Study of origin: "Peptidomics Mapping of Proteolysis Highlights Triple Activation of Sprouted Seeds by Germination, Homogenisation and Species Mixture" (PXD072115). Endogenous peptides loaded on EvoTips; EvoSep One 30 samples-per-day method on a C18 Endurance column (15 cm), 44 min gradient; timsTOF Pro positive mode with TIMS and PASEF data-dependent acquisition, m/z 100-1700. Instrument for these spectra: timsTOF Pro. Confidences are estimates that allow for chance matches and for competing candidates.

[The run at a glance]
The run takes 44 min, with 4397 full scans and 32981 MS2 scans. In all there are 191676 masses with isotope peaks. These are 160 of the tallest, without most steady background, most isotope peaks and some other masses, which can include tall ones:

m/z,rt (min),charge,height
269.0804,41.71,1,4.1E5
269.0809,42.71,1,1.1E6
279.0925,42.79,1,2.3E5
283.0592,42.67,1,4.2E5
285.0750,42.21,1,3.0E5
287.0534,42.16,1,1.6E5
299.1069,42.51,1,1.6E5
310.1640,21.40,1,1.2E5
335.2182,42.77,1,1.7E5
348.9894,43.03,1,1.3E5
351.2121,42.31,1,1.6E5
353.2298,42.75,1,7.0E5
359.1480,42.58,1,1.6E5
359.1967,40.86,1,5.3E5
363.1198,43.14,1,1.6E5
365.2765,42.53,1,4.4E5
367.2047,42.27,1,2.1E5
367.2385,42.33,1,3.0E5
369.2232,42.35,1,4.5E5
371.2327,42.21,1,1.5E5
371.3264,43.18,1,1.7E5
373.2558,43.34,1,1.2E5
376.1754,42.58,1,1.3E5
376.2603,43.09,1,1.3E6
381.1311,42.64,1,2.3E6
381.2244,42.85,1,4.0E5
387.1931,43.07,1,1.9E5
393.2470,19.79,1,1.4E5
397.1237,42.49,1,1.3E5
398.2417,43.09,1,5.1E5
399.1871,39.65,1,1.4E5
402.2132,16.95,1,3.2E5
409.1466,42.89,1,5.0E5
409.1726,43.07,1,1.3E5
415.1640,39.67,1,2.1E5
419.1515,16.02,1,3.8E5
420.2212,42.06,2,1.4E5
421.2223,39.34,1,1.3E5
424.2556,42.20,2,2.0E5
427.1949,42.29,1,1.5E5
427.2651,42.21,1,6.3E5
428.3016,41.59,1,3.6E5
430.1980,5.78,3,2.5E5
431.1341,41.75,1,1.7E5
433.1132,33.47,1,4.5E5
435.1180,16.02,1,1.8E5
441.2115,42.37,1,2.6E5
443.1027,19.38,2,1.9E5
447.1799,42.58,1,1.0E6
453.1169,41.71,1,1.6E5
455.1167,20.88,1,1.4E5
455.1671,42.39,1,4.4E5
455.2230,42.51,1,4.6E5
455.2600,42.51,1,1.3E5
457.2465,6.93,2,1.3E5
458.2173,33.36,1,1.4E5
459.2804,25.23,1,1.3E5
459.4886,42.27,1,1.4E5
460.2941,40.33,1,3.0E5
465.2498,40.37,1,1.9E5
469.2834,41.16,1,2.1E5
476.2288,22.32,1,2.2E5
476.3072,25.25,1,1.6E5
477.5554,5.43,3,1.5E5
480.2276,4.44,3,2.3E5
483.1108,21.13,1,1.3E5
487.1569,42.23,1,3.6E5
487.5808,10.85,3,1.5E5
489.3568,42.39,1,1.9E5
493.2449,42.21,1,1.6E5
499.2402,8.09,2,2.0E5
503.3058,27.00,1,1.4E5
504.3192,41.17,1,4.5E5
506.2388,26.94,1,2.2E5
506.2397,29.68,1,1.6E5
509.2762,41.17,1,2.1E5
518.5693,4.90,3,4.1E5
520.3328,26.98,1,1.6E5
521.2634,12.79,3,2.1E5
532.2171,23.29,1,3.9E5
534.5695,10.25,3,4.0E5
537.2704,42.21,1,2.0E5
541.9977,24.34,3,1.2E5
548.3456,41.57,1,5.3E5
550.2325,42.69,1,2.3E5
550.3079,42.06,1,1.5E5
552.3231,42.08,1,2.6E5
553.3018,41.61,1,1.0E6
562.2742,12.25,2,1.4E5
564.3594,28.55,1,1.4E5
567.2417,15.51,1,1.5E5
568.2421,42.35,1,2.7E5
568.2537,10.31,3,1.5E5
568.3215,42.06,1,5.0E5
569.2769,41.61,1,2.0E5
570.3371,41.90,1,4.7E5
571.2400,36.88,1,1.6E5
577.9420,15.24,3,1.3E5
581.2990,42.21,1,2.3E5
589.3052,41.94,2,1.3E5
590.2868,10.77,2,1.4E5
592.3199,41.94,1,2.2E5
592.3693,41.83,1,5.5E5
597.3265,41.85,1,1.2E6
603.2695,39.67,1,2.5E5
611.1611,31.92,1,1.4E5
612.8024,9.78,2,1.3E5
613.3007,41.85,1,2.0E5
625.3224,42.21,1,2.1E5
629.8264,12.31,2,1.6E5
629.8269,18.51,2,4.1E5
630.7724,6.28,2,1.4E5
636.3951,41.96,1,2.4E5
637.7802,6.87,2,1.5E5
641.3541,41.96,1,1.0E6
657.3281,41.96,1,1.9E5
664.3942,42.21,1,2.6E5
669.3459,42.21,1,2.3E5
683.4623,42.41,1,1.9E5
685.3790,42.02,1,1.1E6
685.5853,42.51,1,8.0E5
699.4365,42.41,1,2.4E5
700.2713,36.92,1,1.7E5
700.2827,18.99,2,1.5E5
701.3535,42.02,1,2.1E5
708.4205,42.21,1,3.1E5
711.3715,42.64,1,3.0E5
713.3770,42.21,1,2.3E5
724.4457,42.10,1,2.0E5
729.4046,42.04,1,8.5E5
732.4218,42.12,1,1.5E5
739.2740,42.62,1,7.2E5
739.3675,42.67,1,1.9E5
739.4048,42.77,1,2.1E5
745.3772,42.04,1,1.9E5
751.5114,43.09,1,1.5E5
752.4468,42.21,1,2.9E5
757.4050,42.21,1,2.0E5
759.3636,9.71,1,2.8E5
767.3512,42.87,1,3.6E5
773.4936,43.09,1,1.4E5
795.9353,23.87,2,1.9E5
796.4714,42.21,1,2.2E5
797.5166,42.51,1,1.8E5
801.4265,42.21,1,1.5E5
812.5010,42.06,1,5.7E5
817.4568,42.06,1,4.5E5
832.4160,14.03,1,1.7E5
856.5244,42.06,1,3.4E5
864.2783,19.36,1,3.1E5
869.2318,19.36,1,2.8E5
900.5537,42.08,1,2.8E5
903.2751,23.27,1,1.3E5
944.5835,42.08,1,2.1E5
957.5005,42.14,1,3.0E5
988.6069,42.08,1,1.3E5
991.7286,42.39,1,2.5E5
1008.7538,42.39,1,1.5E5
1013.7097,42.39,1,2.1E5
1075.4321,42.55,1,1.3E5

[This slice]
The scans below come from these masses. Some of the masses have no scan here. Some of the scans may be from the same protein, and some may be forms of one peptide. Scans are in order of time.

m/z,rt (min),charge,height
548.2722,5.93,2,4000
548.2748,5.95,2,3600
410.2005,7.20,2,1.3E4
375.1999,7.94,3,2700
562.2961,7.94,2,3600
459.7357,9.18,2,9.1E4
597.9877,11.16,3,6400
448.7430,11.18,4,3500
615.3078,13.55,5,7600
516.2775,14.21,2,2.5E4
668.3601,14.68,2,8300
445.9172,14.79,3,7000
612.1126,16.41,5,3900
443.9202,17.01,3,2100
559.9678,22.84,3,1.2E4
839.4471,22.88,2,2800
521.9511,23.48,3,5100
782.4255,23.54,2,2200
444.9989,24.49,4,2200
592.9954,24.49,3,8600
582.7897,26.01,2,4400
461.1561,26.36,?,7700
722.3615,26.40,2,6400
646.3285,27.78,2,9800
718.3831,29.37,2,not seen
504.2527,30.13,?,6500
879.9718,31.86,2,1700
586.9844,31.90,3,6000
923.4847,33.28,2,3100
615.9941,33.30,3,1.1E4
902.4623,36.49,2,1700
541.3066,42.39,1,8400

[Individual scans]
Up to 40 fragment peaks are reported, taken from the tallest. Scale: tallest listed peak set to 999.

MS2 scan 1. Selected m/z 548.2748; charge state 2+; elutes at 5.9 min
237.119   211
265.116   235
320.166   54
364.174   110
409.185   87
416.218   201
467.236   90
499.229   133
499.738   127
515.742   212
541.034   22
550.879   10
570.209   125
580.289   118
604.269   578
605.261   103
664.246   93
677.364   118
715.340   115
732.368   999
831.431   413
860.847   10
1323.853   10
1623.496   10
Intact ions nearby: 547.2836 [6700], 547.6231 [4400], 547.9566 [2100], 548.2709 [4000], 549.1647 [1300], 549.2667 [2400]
Sequence: TYVKGQEDR
ID confidence: 0.99
From: NADPH-dependent aldehyde reductase 1, chloroplastic-like (LOC101505375, A0A1S2YP40)
Explained peaks: y5 604.269; y6 732.368; y7 831.431; y7++ 416.218; b2 265.116; b6 677.364; y6-NH3 715.340; a2 237.119

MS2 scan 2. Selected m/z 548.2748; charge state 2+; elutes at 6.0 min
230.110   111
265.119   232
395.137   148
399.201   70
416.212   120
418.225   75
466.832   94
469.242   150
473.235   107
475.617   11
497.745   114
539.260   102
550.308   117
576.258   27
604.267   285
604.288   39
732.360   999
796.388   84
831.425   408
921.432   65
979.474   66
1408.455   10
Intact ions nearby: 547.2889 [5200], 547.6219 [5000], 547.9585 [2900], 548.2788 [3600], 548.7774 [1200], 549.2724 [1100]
The same precursor as scan 1 and at about the same time. Recurring here: scan 1's b2, y5, y6, y7 and y7++.
Sequence: TYVKGQEDR
ID confidence: 0.99
From: NADPH-dependent aldehyde reductase 1, chloroplastic-like (LOC101505375, A0A1S2YP40)
Explained peaks: y5 604.267; y6 732.360; y7 831.425; y7++ 416.212; y8++ 497.745; b2 265.119; b8 921.432; parent-H2O++ 539.260

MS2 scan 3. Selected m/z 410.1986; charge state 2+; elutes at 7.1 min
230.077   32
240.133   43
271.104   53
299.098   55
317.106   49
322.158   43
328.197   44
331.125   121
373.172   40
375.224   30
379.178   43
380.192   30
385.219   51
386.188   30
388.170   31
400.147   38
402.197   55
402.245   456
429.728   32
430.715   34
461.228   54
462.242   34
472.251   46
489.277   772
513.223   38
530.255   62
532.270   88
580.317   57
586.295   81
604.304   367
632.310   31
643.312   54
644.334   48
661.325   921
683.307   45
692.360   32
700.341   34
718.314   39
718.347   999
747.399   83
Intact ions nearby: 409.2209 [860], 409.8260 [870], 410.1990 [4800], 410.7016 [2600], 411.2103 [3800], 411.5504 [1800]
Sequence: TGGDSGIGR
ID confidence: 0.99
From: NADPH-dependent aldehyde reductase 1, chloroplastic-like (LOC101505375, A0A1S2YP40)
Explained peaks: y4 402.245; y5 489.277; y6 604.304; y7 661.325; y8 718.347; b4 331.125; y3-NH3 328.197; y4-NH3 385.219; y5-NH3 472.251; y6-H2O 586.295; y7-H2O 643.312; y7-H2O++ 322.158; y8-H2O 700.341; b5-H2O 400.147; int GGD 230.077; int GGDS 317.106; int DSGI 373.172

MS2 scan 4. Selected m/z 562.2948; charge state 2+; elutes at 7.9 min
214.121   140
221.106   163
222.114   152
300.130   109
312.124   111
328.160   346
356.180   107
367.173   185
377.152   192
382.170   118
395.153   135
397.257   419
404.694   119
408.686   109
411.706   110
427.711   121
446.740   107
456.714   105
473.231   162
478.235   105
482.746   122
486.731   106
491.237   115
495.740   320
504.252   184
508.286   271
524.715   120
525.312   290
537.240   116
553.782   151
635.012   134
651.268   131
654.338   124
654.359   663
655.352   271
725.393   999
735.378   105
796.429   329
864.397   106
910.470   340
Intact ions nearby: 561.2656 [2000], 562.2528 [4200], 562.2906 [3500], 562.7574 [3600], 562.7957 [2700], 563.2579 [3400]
Sequence: VNNAAEQHLK
ID confidence: 0.99
From: NADPH-dependent aldehyde reductase 1, chloroplastic-like (LOC101505375, A0A1S2YP40)
Explained peaks: y3 397.257; y4 525.312; y5 654.359; y6 725.393; y7 796.429; y8 910.470; b2 214.121; b3 328.160; b8 864.397; y4-NH3 508.286; y8-H2O++ 446.740; y9-NH3++ 504.252; b4-NH3 382.170; parent-NH3++ 553.782; int NNA 300.130

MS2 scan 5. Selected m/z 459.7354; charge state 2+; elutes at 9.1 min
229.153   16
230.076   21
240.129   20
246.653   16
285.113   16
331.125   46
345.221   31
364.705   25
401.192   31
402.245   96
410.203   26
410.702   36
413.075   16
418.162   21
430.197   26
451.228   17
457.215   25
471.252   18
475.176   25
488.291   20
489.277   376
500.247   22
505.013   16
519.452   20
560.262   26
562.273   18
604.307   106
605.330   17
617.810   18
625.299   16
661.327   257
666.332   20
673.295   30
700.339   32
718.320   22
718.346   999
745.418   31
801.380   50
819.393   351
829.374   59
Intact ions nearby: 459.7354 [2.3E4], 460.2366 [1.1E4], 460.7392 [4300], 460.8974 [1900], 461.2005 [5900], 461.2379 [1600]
Relative to scan 3, this peptide measures about 99.07 Da heavier. The peaks in common include scan 3's y4, y5, y6, y7 and y8. Moved by the same mass: that scan's b4 to 430.197 (b5 here).
Sequence: VTGGDSGIGR
ID confidence: 0.99
From: NADPH-dependent aldehyde reductase 1, chloroplastic-like (LOC101505375, A0A1S2YP40)
Explained peaks: y3 345.221; y4 402.245; y5 489.277; y6 604.307; y7 661.327; y8 718.346; y9 819.393; y9++ 410.203; b5 430.197; y8-H2O 700.339; y9-H2O 801.380; y9-H2O++ 401.192; parent-NH3++ 451.228; int GGD 230.076; int TGGD 331.125

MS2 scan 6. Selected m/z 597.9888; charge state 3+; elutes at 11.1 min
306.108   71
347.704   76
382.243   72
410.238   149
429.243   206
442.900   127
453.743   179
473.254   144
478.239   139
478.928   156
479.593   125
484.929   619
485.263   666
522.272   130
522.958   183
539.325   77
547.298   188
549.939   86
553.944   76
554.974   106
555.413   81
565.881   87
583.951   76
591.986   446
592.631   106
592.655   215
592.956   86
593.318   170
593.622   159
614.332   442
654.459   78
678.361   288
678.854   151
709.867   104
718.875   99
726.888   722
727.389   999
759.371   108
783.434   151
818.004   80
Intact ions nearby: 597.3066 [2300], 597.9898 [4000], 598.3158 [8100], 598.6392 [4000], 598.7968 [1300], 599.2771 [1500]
Sequence: EPLPQAIHPDHKPANK
ID confidence: 0.99
From: NADPH-dependent aldehyde reductase 1, chloroplastic-like (LOC101505375, A0A1S2YP40)
Explained peaks: y4 429.243; y6++ 347.704; y8++ 453.743; y9++ 522.272; y11++ 614.332; y12++ 678.361; y13++ 726.888; y13+++ 484.929; y14++ 783.434; y15+++ 554.974; parent-H2O+++ 591.986; int LPQA 410.238; int PDHK 478.239; int PQAIH 547.298; y13+++ iso1 485.263; y13++ iso1 727.389

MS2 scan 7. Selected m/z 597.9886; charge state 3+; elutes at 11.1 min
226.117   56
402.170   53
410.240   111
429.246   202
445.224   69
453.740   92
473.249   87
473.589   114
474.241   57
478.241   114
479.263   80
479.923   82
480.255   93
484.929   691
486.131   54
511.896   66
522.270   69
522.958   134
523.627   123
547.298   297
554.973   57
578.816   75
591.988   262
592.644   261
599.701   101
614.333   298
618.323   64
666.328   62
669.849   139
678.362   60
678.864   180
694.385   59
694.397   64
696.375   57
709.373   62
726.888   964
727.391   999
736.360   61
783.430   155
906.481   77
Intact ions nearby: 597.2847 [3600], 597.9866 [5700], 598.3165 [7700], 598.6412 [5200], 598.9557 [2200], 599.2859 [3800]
The same precursor as scan 6 and at about the same time. The peaks in common include scan 6's y8++, y9++, y11++, y12++, y13++, y13+++, y14++ and y15+++.
Sequence: EPLPQAIHPDHKPANK
ID confidence: 0.99
From: NADPH-dependent aldehyde reductase 1, chloroplastic-like (LOC101505375, A0A1S2YP40)
Explained peaks: y4 429.246; y6 694.397; y8 906.481; y8++ 453.740; y9++ 522.270; y10++ 578.816; y11++ 614.333; y12++ 678.362; y13++ 726.888; y13+++ 484.929; y14++ 783.430; y15+++ 554.973; y8-NH3++ 445.224; y12-NH3++ 669.849; parent-H2O+++ 591.988; int PQ 226.117; int LPQA 410.240; int PDHK 478.241; int PQAIH 547.298; y13++ iso1 727.391

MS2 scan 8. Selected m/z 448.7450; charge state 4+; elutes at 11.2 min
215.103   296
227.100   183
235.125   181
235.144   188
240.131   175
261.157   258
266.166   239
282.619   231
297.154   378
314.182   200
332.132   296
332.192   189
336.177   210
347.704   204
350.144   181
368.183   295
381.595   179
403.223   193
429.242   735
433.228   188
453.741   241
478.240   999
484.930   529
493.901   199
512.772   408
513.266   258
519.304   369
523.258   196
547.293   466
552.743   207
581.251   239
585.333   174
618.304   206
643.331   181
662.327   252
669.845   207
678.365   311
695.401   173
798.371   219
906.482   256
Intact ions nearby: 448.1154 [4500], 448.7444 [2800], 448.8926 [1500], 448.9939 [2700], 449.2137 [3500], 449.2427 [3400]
Same neutral mass as scan 6, in a different charge state and at about the same time. Recurring here: scan 6's y4, y6++, y8++, y12++ and y13+++.
Sequence: EPLPQAIHPDHKPANK
ID confidence: 0.99
From: NADPH-dependent aldehyde reductase 1, chloroplastic-like (LOC101505375, A0A1S2YP40)
Explained peaks: y2 261.157; y3 332.192; y4 429.242; y6++ 347.704; y8 906.482; y8++ 453.741; y12++ 678.365; y13+++ 484.930; b2 227.100; b11++ 618.304; y3-H2O 314.182; y9-H2O++ 513.266; y12-NH3++ 669.845; b5-H2O 547.293; int PQA 297.154; int HPD 350.144; int PDHK 478.240

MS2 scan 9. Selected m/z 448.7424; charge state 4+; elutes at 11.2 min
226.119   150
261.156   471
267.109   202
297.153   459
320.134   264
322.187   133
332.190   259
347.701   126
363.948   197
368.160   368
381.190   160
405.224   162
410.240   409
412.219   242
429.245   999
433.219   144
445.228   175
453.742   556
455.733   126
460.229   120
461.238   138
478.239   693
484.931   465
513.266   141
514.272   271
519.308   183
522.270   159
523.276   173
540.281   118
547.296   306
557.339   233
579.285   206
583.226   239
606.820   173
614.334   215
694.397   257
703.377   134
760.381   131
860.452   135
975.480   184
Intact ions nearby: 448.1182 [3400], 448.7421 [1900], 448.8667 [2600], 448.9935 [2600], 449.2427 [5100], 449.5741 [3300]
The same neutral mass as scan 7, in a different charge state and at about the same time. Recurring here: that scan's y4, y6, y8++, y9++, y11++ and y13+++.
Sequence: EPLPQAIHPDHKPANK
ID confidence: 0.99
From: NADPH-dependent aldehyde reductase 1, chloroplastic-like (LOC101505375, A0A1S2YP40)
Explained peaks: y2 261.156; y3 332.190; y4 429.245; y5 557.339; y6 694.397; y6++ 347.701; y7++ 405.224; y8++ 453.742; y9++ 522.270; y11++ 614.334; y13+++ 484.931; y13++++ 363.948; y4-NH3 412.219; y8-NH3++ 445.228; y9-H2O++ 513.266; b5-H2O 547.296; int PQ 226.119; int PQA 297.153; int AIH 322.187; int DHK 381.190; int LPQA 410.240; int PDHK 478.239

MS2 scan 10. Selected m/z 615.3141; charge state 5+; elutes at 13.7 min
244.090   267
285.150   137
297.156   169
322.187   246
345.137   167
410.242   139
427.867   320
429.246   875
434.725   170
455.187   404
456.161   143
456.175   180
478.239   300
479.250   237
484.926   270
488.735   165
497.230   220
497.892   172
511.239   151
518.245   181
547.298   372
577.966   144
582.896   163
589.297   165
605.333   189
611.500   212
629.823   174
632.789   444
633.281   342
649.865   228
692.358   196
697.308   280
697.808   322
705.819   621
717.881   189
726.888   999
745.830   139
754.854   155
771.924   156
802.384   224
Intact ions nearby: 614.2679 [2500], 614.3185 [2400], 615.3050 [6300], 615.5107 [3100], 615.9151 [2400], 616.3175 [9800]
Relative to scan 6, this peptide measures about 1280.59 Da heavier. Shared peaks include that scan's y4, y13++ and y13+++.
Sequence: QDTQPGKEHLM[Oxidation]EPLPQAIHPDHKPANK
ID confidence: 0.90
From: NADPH-dependent aldehyde reductase 1, chloroplastic-like (LOC101505375, A0A1S2YP40)
Explained peaks: y4 429.246; y13++ 726.888; y13+++ 484.926; b2 244.090; b3 345.137; b9++ 511.239; b11+++ 427.867; b12++ 705.819; y11-H2O++ 605.333; y13-H2O++ 717.881; b4-H2O 455.187; b4-NH3 456.175; b11-NH3++ 632.789; b12-NH3++ 697.308; b13-NH3++ 745.830; b14-NH3++ 802.384; int PQA 297.156; int AIH 322.187; int LPQA 410.242; int PDHK 478.239; int PQAIH 547.298; b12-NH3++ iso1 697.808

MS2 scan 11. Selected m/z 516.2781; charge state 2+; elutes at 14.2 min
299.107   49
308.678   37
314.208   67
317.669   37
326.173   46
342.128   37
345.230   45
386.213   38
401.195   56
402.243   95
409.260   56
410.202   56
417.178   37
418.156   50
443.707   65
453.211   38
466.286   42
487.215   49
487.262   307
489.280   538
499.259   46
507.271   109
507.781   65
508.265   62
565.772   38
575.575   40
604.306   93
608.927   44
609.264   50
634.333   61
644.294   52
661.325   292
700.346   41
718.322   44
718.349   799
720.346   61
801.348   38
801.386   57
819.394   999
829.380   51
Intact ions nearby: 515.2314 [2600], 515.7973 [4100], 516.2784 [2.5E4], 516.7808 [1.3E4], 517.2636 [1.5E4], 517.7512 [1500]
Against scan 5, this peptide measures about 113.09 Da heavier. Recurring here: scan 5's y3, y4, y5, y6, y7, y8, y9 and y9++.
Sequence: LVTGGDSGIGR
ID confidence: 0.99
From: NADPH-dependent aldehyde reductase 1, chloroplastic-like (LOC101505375, A0A1S2YP40)
Explained peaks: y3 345.230; y4 402.243; y5 489.280; y6 604.306; y7 661.325; y8 718.349; y9 819.394; y9++ 410.202; b3 314.208; y7-NH3 644.294; y8-H2O 700.346; y9-H2O 801.386; y9-H2O++ 401.195; parent-H2O++ 507.271

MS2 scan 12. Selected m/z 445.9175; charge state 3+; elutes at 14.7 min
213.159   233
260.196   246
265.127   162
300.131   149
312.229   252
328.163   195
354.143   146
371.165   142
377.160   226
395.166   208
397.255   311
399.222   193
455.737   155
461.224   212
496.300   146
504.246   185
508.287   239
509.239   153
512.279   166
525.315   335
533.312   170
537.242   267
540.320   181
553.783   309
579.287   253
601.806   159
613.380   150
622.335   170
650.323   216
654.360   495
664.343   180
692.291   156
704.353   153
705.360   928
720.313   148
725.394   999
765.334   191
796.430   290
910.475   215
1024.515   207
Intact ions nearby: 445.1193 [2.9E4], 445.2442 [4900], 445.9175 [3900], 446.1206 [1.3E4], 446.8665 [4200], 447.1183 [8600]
Compared with scan 4, this peptide measures about 212.16 Da heavier. The peaks in common include that scan's y3, y4, y5, y6, y7 and y8. Shifted by that mass: scan 4's b3 to 540.320 (b5 here).
Sequence: VLVNNAAEQHLK
ID confidence: 0.99
From: NADPH-dependent aldehyde reductase 1, chloroplastic-like (LOC101505375, A0A1S2YP40)
Explained peaks: y2 260.196; y3 397.255; y4 525.315; y5 654.360; y6 725.394; y7 796.430; y8 910.475; y8++ 455.737; y9 1024.515; b2 213.159; b3 312.229; b5 540.320; y4-NH3 508.287; y9-NH3++ 504.246; y10-NH3++ 553.783; int NNA 300.131; int VNN 328.163; int NNAA 371.165; int EQH 395.166

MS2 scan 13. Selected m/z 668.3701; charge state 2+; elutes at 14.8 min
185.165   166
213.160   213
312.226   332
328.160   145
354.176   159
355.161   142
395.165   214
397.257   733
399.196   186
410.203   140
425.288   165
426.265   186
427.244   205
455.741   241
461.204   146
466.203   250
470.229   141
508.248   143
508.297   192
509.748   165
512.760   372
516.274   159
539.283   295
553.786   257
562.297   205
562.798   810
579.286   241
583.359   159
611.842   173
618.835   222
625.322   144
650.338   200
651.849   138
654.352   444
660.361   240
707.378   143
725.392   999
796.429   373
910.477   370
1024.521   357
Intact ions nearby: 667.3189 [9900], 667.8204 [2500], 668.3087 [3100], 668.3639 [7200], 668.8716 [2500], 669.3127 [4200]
Same neutral mass as scan 12, at another charge and at about the same time. Shared peaks include scan 12's b3, y3, y5, y6, y7, y8, y8++ and y9.
Sequence: VLVNNAAEQHLK
ID confidence: 0.99
From: NADPH-dependent aldehyde reductase 1, chloroplastic-like (LOC101505375, A0A1S2YP40)
Explained peaks: y3 397.257; y5 654.352; y6 725.392; y7 796.429; y8 910.477; y8++ 455.741; y9 1024.521; y9++ 512.760; y10++ 562.297; y11++ 618.835; b2 213.160; b3 312.226; b4 426.265; y4-NH3 508.297; y6-H2O 707.378; y10-NH3++ 553.786; a2 185.165; int VNN 328.160; int EQH 395.165; int VNNA 399.196; int AEQH 466.203; int EQHL 508.248

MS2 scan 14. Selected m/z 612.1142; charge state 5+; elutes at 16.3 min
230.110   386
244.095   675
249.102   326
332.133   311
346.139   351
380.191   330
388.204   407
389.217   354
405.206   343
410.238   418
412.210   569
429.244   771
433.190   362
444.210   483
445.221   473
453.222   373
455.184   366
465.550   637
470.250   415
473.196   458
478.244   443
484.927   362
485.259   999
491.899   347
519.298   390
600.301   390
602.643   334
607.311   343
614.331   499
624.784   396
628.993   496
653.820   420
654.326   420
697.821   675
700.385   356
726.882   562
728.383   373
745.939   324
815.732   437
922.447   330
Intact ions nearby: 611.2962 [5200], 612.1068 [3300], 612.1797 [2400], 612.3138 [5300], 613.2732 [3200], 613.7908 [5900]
Compared with scan 10, the neutral mass is about 16.00 Da lighter. Recurring here: that scan's b2, y4, y13++ and y13+++. Shifted by that mass, divided by the ion's charge: scan 10's b12++ to 697.821.
Sequence: QDTQPGKEHLMEPLPQAIHPDHKPANK
ID confidence: 0.60
From: NADPH-dependent aldehyde reductase 1, chloroplastic-like (LOC101505375, A0A1S2YP40), if the peptide is right
Explained peaks: y4 429.244; y11++ 614.331; y13++ 726.882; y13+++ 484.927; b2 244.095; b4 473.196; b12++ 697.821; b12+++ 465.550; b4-H2O 455.184; b11-NH3++ 624.784; int EHL 380.191; int LPQA 410.238

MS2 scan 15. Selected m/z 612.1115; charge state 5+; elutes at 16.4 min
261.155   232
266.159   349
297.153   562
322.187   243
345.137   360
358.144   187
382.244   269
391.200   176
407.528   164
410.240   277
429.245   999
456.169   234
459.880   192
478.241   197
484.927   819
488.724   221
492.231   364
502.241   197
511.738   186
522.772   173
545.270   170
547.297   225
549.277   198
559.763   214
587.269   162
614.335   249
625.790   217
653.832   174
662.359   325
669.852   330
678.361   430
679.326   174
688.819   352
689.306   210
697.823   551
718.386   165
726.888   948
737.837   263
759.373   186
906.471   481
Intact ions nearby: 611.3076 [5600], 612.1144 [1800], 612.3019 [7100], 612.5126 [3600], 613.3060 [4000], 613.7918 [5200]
Compared with scan 10, the neutral mass is about 16.01 Da lighter. The peaks in common include scan 10's b3, y4, y13++ and y13+++. Shifted by that mass, divided by the ion's charge: that scan's b12++ to 697.823.
Sequence: QDTQPGKEHLMEPLPQAIHPDHKPANK
ID confidence: 0.90
From: NADPH-dependent aldehyde reductase 1, chloroplastic-like (LOC101505375, A0A1S2YP40)
Explained peaks: y2 261.155; y4 429.245; y8 906.471; y11++ 614.335; y12++ 678.361; y13++ 726.888; y13+++ 484.927; b3 345.137; b12++ 697.823; y12-NH3++ 669.852; b4-NH3 456.169; b12-H2O++ 688.819; b12-NH3++ 689.306; b13-NH3++ 737.837; int HK 266.159; int PQA 297.153; int AIH 322.187; int MEP 358.144; int LPQA 410.240; int PDHK 478.241; int PQAIH 547.297; int PGKEH 549.277; int PGKEHL 662.359

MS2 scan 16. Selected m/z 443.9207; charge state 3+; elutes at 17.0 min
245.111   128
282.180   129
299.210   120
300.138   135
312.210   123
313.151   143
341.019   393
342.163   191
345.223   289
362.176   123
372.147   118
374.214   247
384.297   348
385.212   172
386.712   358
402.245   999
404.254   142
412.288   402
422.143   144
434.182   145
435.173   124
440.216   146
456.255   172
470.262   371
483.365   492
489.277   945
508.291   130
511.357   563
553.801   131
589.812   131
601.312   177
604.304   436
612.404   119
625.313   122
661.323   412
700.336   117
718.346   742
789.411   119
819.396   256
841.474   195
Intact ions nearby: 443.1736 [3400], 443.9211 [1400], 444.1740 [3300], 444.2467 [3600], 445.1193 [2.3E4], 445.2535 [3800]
Compared with scan 11, the neutral mass is about 298.20 Da heavier. Shared peaks include that scan's y3, y4, y5, y6, y7, y8 and y9. Moved by the same mass: scan 11's b3 to 612.404 (b6 here).
Sequence: KVALVTGGDSGIGR
ID confidence: 0.99
From: NADPH-dependent aldehyde reductase 1, chloroplastic-like (LOC101505375, A0A1S2YP40)
Explained peaks: y3 345.223; y4 402.245; y5 489.277; y6 604.304; y7 661.323; y8 718.346; y9 819.396; b3 299.210; b4 412.288; b5 511.357; b6 612.404; b9 841.474; y8-H2O 700.336; b3-NH3 282.180; a4 384.297; a5 483.365

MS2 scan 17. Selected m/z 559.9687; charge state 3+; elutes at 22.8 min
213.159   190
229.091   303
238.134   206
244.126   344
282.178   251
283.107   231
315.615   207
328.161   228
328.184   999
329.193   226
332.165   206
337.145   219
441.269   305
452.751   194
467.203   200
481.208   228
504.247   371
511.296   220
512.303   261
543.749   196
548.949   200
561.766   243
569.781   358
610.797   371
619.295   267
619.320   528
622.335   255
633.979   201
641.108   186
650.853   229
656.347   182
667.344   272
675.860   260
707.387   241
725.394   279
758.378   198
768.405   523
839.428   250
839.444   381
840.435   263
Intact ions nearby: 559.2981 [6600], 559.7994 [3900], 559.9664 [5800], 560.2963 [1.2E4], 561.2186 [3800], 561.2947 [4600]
Sequence: IDVLVNNAAEQHLKN
ID confidence: 0.99
From: NADPH-dependent aldehyde reductase 1, chloroplastic-like (LOC101505375, A0A1S2YP40)
Explained peaks: y4 511.296; y6 768.405; y7 839.444; y10++ 569.781; y11++ 619.320; y12++ 675.860; y13++ 725.394; b3 328.184; b4 441.269; y2-NH3 244.126; y5-NH3 622.335; y9-NH3++ 504.247; y11-NH3++ 610.797; y12-NH3++ 667.344; int VL 213.159; int NN 229.091; int VNN 328.161

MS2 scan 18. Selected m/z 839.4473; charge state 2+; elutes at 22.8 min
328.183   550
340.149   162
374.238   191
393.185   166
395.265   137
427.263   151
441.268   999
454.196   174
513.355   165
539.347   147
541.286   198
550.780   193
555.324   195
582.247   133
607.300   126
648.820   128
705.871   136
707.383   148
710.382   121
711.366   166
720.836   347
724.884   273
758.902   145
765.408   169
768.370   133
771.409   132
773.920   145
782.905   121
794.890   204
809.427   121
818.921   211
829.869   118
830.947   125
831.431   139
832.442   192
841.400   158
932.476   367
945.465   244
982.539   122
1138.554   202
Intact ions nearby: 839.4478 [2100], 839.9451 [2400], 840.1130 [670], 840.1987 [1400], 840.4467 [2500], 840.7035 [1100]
Sequence: IDVLVNNAAEQHLKN
ID confidence: 0.65
From: NADPH-dependent aldehyde reductase 1, chloroplastic-like (LOC101505375, A0A1S2YP40), if the peptide is right
Explained peaks: y3 374.238; y10 1138.554; y14++ 782.905; b3 328.183; b4 441.268

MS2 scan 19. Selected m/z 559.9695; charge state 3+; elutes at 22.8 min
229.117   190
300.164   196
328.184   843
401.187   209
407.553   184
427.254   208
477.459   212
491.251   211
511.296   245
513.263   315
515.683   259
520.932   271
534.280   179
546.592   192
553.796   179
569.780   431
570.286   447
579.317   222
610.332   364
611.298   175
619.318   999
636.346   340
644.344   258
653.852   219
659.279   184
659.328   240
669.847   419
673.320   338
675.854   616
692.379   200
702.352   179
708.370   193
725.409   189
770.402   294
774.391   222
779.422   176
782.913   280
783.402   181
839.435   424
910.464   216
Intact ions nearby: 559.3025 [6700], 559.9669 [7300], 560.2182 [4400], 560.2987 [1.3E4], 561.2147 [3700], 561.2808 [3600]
Same precursor as scan 17 and at about the same time. Shared peaks include that scan's b3, y4, y7, y10++, y11++ and y12++.
Sequence: IDVLVNNAAEQHLKN
ID confidence: 0.99
From: NADPH-dependent aldehyde reductase 1, chloroplastic-like (LOC101505375, A0A1S2YP40)
Explained peaks: y4 511.296; y7 839.435; y8 910.464; y10++ 569.780; y11++ 619.318; y12++ 675.854; b2 229.117; b3 328.184; y14-NH3++ 774.391; int DVLV 427.254; y10++ iso1 570.286

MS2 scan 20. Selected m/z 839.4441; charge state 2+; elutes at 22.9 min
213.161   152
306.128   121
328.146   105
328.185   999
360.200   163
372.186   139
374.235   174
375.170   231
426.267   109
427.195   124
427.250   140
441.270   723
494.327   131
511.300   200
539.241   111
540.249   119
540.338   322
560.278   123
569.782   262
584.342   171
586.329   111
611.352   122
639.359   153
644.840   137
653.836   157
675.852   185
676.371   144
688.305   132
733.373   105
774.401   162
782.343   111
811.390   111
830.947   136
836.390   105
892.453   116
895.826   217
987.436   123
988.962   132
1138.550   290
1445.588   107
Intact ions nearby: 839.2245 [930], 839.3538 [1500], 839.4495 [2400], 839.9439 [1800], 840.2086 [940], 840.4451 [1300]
The same neutral mass as scan 17, at another charge and at about the same time. The peaks in common include scan 17's b3, b4, y4, y10++ and y12++.
Sequence: IDVLVNNAAEQHLKN
ID confidence: 0.70
Not ruled out: IVDLVNNAAEQHLKN (prob. 0.15)
The order of two neighbouring residues is in doubt.
From: NADPH-dependent aldehyde reductase 1, chloroplastic-like (LOC101505375, A0A1S2YP40), if the peptide is right
Explained peaks for the first candidate: y3 374.235; y4 511.300; y5 639.359; y10 1138.550; y10++ 569.782; y12++ 675.852; b3 328.185; b4 441.270; b5 540.338; y8-H2O 892.453; y14-NH3++ 774.401; parent-NH3++ 830.947; int VL 213.161; int VLVN 426.267

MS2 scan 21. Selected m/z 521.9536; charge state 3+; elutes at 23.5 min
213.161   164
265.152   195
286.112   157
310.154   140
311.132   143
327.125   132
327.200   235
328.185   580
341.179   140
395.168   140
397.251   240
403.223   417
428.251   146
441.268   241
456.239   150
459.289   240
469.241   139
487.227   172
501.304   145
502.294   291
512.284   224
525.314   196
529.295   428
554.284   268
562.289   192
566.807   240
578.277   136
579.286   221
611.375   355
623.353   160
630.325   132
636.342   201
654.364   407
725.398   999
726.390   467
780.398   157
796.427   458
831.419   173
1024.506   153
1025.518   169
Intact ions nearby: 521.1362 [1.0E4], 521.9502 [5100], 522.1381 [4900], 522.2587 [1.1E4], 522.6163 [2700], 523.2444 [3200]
Against scan 17, this peptide measures about 114.05 Da lighter. Recurring here: that scan's b3 and b4. Shifted by that mass, divided by the ion's charge: that scan's y4 to 397.251 (y3 here), y6 to 654.364 (y5 here), y7 to 725.398 (y6 here), y11++ to 562.289 (y10++ here).
Sequence: IDVLVNNAAEQHLK
ID confidence: 0.99
From: NADPH-dependent aldehyde reductase 1, chloroplastic-like (LOC101505375, A0A1S2YP40)
Explained peaks: y3 397.251; y4 525.314; y5 654.364; y6 725.398; y7 796.427; y9 1024.506; y10++ 562.289; b3 328.185; b4 441.268; y5-H2O 636.342; int LVN 327.200; int EQH 395.168; y9 iso1 1025.518

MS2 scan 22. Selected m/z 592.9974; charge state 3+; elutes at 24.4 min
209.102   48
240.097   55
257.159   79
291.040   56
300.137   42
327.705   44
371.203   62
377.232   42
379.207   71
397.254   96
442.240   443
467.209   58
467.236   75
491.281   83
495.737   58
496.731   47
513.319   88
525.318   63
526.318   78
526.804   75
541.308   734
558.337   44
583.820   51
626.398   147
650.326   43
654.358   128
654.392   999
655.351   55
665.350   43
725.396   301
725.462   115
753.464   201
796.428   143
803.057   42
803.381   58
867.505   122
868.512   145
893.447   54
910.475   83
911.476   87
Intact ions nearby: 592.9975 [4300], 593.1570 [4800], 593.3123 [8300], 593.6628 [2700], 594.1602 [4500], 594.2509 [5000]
Against scan 21, the neutral mass is about 213.13 Da heavier. Shared peaks include scan 21's y3, y4, y5, y6 and y7. Shifted by that mass: scan 21's b3 to 541.308 (b5 here), b4 to 654.392 (b6 here).
Sequence: GRIDVLVNNAAEQHLK
ID confidence: 0.99
From: NADPH-dependent aldehyde reductase 1, chloroplastic-like (LOC101505375, A0A1S2YP40)
Explained peaks: y3 397.254; y4 525.318; y5 654.358; y6 725.396; y7 796.428; y8 910.475; b4 442.240; b5 541.308; b6 654.392; b6++ 327.705; b7 753.464; b7++ 377.232; b8 867.505; b9++ 491.281; b10++ 526.804; y8-NH3 893.447; a5 513.319; a6 626.398; int QHL 379.207; y8 iso1 911.476

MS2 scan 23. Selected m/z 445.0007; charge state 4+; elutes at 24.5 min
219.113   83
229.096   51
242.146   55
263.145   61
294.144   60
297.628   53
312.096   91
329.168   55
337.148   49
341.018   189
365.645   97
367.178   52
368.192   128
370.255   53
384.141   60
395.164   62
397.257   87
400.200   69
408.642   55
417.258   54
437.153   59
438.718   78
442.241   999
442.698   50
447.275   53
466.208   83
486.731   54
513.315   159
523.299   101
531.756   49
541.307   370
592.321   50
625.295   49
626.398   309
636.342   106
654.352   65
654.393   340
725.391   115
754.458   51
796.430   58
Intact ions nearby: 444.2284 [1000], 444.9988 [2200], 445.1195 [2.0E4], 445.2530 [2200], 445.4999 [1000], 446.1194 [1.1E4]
Same neutral mass as scan 22, in a different charge state and at about the same time. The peaks in common include scan 22's b4, b5, b6, y3, y5, y6 and y7.
Sequence: GRIDVLVNNAAEQHLK
ID confidence: 0.90
From: NADPH-dependent aldehyde reductase 1, chloroplastic-like (LOC101505375, A0A1S2YP40)
Explained peaks: y3 397.257; y5 654.352; y6 725.391; y7 796.430; b4 442.241; b5 541.307; b6 654.393; y5-H2O 636.342; b5-H2O 523.299; a5 513.315; a6 626.398; int EQH 395.164

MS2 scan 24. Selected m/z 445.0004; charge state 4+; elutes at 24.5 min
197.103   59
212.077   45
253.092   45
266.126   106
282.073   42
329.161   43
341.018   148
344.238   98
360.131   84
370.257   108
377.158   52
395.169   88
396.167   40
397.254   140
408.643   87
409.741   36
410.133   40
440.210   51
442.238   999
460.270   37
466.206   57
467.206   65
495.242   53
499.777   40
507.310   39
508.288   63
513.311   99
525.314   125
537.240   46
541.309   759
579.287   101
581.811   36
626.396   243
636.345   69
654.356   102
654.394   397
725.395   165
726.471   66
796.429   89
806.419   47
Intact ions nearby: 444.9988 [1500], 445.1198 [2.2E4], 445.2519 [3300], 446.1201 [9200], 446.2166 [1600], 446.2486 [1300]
Same precursor as scan 23 and at about the same time. The peaks in common include that scan's b4, b5, b6, y3, y5, y6 and y7.
Sequence: GRIDVLVNNAAEQHLK
ID confidence: 0.99
From: NADPH-dependent aldehyde reductase 1, chloroplastic-like (LOC101505375, A0A1S2YP40)
Explained peaks: y3 397.254; y4 525.314; y5 654.356; y6 725.395; y7 796.429; b4 442.238; b5 541.309; b6 654.394; y4-NH3 508.288; y5-H2O 636.345; b2-NH3 197.103; a5 513.311; a6 626.396; int QH 266.126; int EQH-H2O 377.158; int EQH 395.169; int AEQH 466.206

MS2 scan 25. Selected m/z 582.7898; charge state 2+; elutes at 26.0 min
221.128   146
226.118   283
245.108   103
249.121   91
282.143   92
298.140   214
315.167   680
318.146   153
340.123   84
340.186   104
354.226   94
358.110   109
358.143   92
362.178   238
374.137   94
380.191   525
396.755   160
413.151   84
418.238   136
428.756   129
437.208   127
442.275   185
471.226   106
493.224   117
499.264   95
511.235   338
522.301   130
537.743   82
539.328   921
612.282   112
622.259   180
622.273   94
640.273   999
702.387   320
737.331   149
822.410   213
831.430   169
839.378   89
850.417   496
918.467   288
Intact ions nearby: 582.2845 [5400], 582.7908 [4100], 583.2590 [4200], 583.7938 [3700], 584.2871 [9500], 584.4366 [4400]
Sequence: EHLMEPLPQA
ID confidence: 0.99
From: NADPH-dependent aldehyde reductase 1, chloroplastic-like (LOC101505375, A0A1S2YP40)
Explained peaks: y3 315.167; b3 380.191; b4 511.235; b5 640.273; b6 737.331; b7 850.417; y3-NH3 298.140; b3-H2O 362.178; b4-H2O 493.224; b5-H2O 622.259; a5 612.282; int PQ 226.118; int EPL 340.186; int MEP 358.143; int LMEP 471.226

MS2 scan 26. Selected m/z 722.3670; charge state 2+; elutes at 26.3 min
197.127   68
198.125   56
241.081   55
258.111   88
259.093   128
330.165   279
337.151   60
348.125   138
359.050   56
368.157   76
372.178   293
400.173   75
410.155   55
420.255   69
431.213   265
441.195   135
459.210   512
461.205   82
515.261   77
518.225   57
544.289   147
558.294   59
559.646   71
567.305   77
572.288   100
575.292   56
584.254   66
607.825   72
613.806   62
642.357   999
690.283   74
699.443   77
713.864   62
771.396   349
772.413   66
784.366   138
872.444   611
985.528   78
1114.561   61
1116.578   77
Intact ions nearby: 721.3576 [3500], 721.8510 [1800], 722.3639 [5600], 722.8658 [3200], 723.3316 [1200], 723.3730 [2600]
Sequence: SIEEITEPQLER
ID confidence: 0.90
From: NADPH-dependent aldehyde reductase 1, chloroplastic-like (LOC101505375, A0A1S2YP40)
Explained peaks: y5 642.357; y6 771.396; y7 872.444; y8 985.528; y9 1114.561; b3 330.165; b4 459.210; b5 572.288; y10-NH3++ 613.806; b4-H2O 441.195; b7-H2O 784.366; a4 431.213; parent-NH3++ 713.864; int EE-H2O 241.081; int EE 259.093; int IEE 372.178

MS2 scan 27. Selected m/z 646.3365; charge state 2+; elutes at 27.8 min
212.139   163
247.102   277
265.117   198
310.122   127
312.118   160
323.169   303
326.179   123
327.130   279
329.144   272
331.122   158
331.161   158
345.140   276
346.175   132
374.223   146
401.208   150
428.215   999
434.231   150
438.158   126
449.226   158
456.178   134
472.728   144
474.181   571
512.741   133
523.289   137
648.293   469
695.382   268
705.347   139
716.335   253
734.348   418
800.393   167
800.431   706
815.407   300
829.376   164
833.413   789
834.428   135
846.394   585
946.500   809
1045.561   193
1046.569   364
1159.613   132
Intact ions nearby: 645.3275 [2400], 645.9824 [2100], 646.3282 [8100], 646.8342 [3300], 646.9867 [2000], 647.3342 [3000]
Sequence: EYGRIDVLVNN
ID confidence: 0.99
From: NADPH-dependent aldehyde reductase 1, chloroplastic-like (LOC101505375, A0A1S2YP40)
Explained peaks: y2 247.102; y3 346.175; b6 734.348; b7 833.413; b8 946.500; b9 1045.561; b9++ 523.289; b10 1159.613; y3-NH3 329.144; b6-H2O 716.335; b7-H2O 815.407; a2 265.117

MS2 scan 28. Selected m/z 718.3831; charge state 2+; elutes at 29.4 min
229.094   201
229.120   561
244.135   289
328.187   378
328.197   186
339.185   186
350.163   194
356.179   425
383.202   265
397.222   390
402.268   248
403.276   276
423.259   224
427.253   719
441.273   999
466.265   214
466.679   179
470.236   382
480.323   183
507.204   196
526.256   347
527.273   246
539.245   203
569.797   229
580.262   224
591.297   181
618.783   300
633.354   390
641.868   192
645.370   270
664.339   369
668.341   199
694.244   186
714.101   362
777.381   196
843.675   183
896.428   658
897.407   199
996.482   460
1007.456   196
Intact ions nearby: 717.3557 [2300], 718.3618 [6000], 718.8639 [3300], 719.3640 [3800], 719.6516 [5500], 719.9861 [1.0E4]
Against scan 21, the neutral mass is about 128.09 Da lighter. Recurring here: that scan's b3 and b4. Moved by the same mass: that scan's y4 to 397.222 (y3 here), y7 to 668.341 (y6 here), y9 to 896.428 (y8 here).
Sequence: IDVLVNNAAEQHL
ID confidence: 0.99
From: NADPH-dependent aldehyde reductase 1, chloroplastic-like (LOC101505375, A0A1S2YP40)
Explained peaks: y3 397.222; y6 668.341; y8 896.428; b2 229.120; b3 328.187; b4 441.273; b4-H2O 423.259

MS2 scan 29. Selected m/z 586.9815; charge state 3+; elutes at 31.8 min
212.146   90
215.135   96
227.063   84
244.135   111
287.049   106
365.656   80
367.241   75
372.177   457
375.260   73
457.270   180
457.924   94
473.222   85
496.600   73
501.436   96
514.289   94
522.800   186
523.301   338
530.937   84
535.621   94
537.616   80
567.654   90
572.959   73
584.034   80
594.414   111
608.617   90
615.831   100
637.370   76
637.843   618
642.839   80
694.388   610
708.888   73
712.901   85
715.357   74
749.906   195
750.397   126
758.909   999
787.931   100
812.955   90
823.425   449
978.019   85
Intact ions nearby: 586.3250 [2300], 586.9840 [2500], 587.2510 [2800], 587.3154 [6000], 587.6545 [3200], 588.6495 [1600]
Sequence: IEEITEPQLERVFR
ID confidence: 0.90
From: NADPH-dependent aldehyde reductase 1, chloroplastic-like (LOC101505375, A0A1S2YP40)
Explained peaks: y8++ 522.800; y10++ 637.843; y11++ 694.388; y12++ 758.909; y13++ 823.425; b3 372.177; b6 715.357; y8-NH3++ 514.289; y12-H2O++ 749.906; y12-NH3++ 750.397; a2 215.135; int EEIT 473.222

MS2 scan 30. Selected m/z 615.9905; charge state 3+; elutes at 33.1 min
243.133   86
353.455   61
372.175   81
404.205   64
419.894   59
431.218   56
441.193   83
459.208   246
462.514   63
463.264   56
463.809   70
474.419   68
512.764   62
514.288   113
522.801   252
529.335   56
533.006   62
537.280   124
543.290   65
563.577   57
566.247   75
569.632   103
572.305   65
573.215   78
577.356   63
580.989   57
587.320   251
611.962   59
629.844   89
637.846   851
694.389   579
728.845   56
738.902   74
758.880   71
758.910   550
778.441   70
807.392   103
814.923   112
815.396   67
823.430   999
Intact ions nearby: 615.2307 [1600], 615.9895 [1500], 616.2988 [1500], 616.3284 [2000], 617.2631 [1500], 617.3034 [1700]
Relative to scan 29, the neutral mass is about 87.03 Da heavier. Recurring here: that scan's y8++, y10++, y11++, y12++ and y13++. Moved by the same mass: scan 29's b3 to 459.208 (b4 here).
Sequence: SIEEITEPQLERVFR
ID confidence: 0.99
From: NADPH-dependent aldehyde reductase 1, chloroplastic-like (LOC101505375, A0A1S2YP40)
Explained peaks: y4 577.356; y8++ 522.801; y9++ 587.320; y10++ 637.846; y11++ 694.389; y12++ 758.910; y13++ 823.430; b4 459.208; y8-NH3++ 514.288; y13-NH3++ 814.923; b4-H2O 441.193; int IE 243.133; int IEE 372.175

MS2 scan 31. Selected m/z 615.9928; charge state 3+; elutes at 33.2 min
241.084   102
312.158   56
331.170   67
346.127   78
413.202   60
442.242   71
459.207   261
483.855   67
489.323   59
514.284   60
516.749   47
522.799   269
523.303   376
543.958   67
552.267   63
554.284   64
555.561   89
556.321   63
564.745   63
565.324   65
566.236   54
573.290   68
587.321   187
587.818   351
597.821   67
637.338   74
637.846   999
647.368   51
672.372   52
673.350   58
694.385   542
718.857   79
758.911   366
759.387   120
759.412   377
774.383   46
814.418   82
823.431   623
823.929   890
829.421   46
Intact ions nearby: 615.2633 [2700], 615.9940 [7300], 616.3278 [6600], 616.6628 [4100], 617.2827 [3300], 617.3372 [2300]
Same precursor as scan 30 and at about the same time. Shared peaks include that scan's b4, y8++, y9++, y10++, y11++, y12++ and y13++.
Sequence: SIEEITEPQLERVFR
ID confidence: 0.90
From: NADPH-dependent aldehyde reductase 1, chloroplastic-like (LOC101505375, A0A1S2YP40)
Explained peaks: y8++ 522.799; y9++ 587.321; y10++ 637.846; y11++ 694.385; y12++ 758.911; y13++ 823.431; b4 459.207; b6 673.350; y8-NH3++ 514.284; y13-H2O++ 814.418; b3-H2O 312.158; b5-H2O 554.284; y12++ iso1 759.412; y13++ iso1 823.929

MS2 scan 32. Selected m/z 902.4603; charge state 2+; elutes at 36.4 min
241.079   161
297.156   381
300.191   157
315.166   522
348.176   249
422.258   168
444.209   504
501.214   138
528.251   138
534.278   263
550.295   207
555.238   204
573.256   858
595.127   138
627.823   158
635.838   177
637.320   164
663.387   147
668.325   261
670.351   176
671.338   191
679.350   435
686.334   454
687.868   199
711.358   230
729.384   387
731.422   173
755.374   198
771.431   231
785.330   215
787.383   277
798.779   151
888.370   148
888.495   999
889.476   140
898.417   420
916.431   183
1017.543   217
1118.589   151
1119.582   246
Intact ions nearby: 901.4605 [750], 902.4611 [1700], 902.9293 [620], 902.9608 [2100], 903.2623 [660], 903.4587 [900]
Sequence: NSIEEITEPQLERVF
ID confidence: 0.99
From: NADPH-dependent aldehyde reductase 1, chloroplastic-like (LOC101505375, A0A1S2YP40)
Explained peaks: y4 550.295; y5 663.387; y7 888.495; y8 1017.543; y9 1118.589; b3 315.166; b4 444.209; b5 573.256; b6 686.334; b7 787.383; b8 916.431; b3-H2O 297.156; b5-H2O 555.238; b6-H2O 668.325; b8-H2O 898.417

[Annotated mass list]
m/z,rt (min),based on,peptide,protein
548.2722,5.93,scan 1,TYVKGQEDR,"NADPH-dependent aldehyde reductase 1, chloroplastic-like (A0A1S2YP40)"
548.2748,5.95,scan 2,TYVKGQEDR,"NADPH-dependent aldehyde reductase 1, chloroplastic-like (A0A1S2YP40)"
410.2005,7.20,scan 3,TGGDSGIGR,"NADPH-dependent aldehyde reductase 1, chloroplastic-like (A0A1S2YP40)"
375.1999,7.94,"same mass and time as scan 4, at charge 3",VNNAAEQHLK,"NADPH-dependent aldehyde reductase 1, chloroplastic-like (A0A1S2YP40)"
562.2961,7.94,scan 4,VNNAAEQHLK,"NADPH-dependent aldehyde reductase 1, chloroplastic-like (A0A1S2YP40)"
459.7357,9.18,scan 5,VTGGDSGIGR,"NADPH-dependent aldehyde reductase 1, chloroplastic-like (A0A1S2YP40)"
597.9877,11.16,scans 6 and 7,EPLPQAIHPDHKPANK,"NADPH-dependent aldehyde reductase 1, chloroplastic-like (A0A1S2YP40)"
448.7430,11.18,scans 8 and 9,EPLPQAIHPDHKPANK,"NADPH-dependent aldehyde reductase 1, chloroplastic-like (A0A1S2YP40)"
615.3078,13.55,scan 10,QDTQPGKEHLM[Oxidation]EPLPQAIHPDHKPANK,"NADPH-dependent aldehyde reductase 1, chloroplastic-like (A0A1S2YP40)"
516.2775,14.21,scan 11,LVTGGDSGIGR,"NADPH-dependent aldehyde reductase 1, chloroplastic-like (A0A1S2YP40)"
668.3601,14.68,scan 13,VLVNNAAEQHLK,"NADPH-dependent aldehyde reductase 1, chloroplastic-like (A0A1S2YP40)"
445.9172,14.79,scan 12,VLVNNAAEQHLK,"NADPH-dependent aldehyde reductase 1, chloroplastic-like (A0A1S2YP40)"
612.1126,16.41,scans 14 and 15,QDTQPGKEHLMEPLPQAIHPDHKPANK,"NADPH-dependent aldehyde reductase 1, chloroplastic-like (A0A1S2YP40)"
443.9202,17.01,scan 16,KVALVTGGDSGIGR,"NADPH-dependent aldehyde reductase 1, chloroplastic-like (A0A1S2YP40)"
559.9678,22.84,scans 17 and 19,IDVLVNNAAEQHLKN,"NADPH-dependent aldehyde reductase 1, chloroplastic-like (A0A1S2YP40)"
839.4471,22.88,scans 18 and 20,IDVLVNNAAEQHLKN (uncertain),"NADPH-dependent aldehyde reductase 1, chloroplastic-like (A0A1S2YP40), if the peptide is right"
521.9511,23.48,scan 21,IDVLVNNAAEQHLK,"NADPH-dependent aldehyde reductase 1, chloroplastic-like (A0A1S2YP40)"
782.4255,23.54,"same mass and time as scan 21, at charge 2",IDVLVNNAAEQHLK,"NADPH-dependent aldehyde reductase 1, chloroplastic-like (A0A1S2YP40)"
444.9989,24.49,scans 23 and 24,GRIDVLVNNAAEQHLK,"NADPH-dependent aldehyde reductase 1, chloroplastic-like (A0A1S2YP40)"
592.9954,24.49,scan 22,GRIDVLVNNAAEQHLK,"NADPH-dependent aldehyde reductase 1, chloroplastic-like (A0A1S2YP40)"
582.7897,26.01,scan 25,EHLMEPLPQA,"NADPH-dependent aldehyde reductase 1, chloroplastic-like (A0A1S2YP40)"
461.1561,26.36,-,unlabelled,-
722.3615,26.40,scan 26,SIEEITEPQLER,"NADPH-dependent aldehyde reductase 1, chloroplastic-like (A0A1S2YP40)"
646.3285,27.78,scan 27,EYGRIDVLVNN,"NADPH-dependent aldehyde reductase 1, chloroplastic-like (A0A1S2YP40)"
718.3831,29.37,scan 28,IDVLVNNAAEQHL,"NADPH-dependent aldehyde reductase 1, chloroplastic-like (A0A1S2YP40)"
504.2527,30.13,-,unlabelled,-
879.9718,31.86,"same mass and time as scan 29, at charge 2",IEEITEPQLERVFR,"NADPH-dependent aldehyde reductase 1, chloroplastic-like (A0A1S2YP40)"
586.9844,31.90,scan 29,IEEITEPQLERVFR,"NADPH-dependent aldehyde reductase 1, chloroplastic-like (A0A1S2YP40)"
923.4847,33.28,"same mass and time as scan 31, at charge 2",SIEEITEPQLERVFR,"NADPH-dependent aldehyde reductase 1, chloroplastic-like (A0A1S2YP40)"
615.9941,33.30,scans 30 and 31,SIEEITEPQLERVFR,"NADPH-dependent aldehyde reductase 1, chloroplastic-like (A0A1S2YP40)"
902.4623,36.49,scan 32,NSIEEITEPQLERVF,"NADPH-dependent aldehyde reductase 1, chloroplastic-like (A0A1S2YP40)"
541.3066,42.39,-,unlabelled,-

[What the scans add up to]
- Scans 1, 2, 3, 4, 5, 6, 7, 8, 9, 10, 11, 12, 13, 15, 16, 17, 19, 21, 22, 23, 24, 25, 26, 27, 28, 29, 30, 31 and 32: 19 peptides of NADPH-dependent aldehyde reductase 1, chloroplastic-like (LOC101505375, A0A1S2YP40). These scans cover residues 13-39, 43-56, 72-80 and 123-156 of its 293 residues. Scans 14, 18 and 20 may belong here too.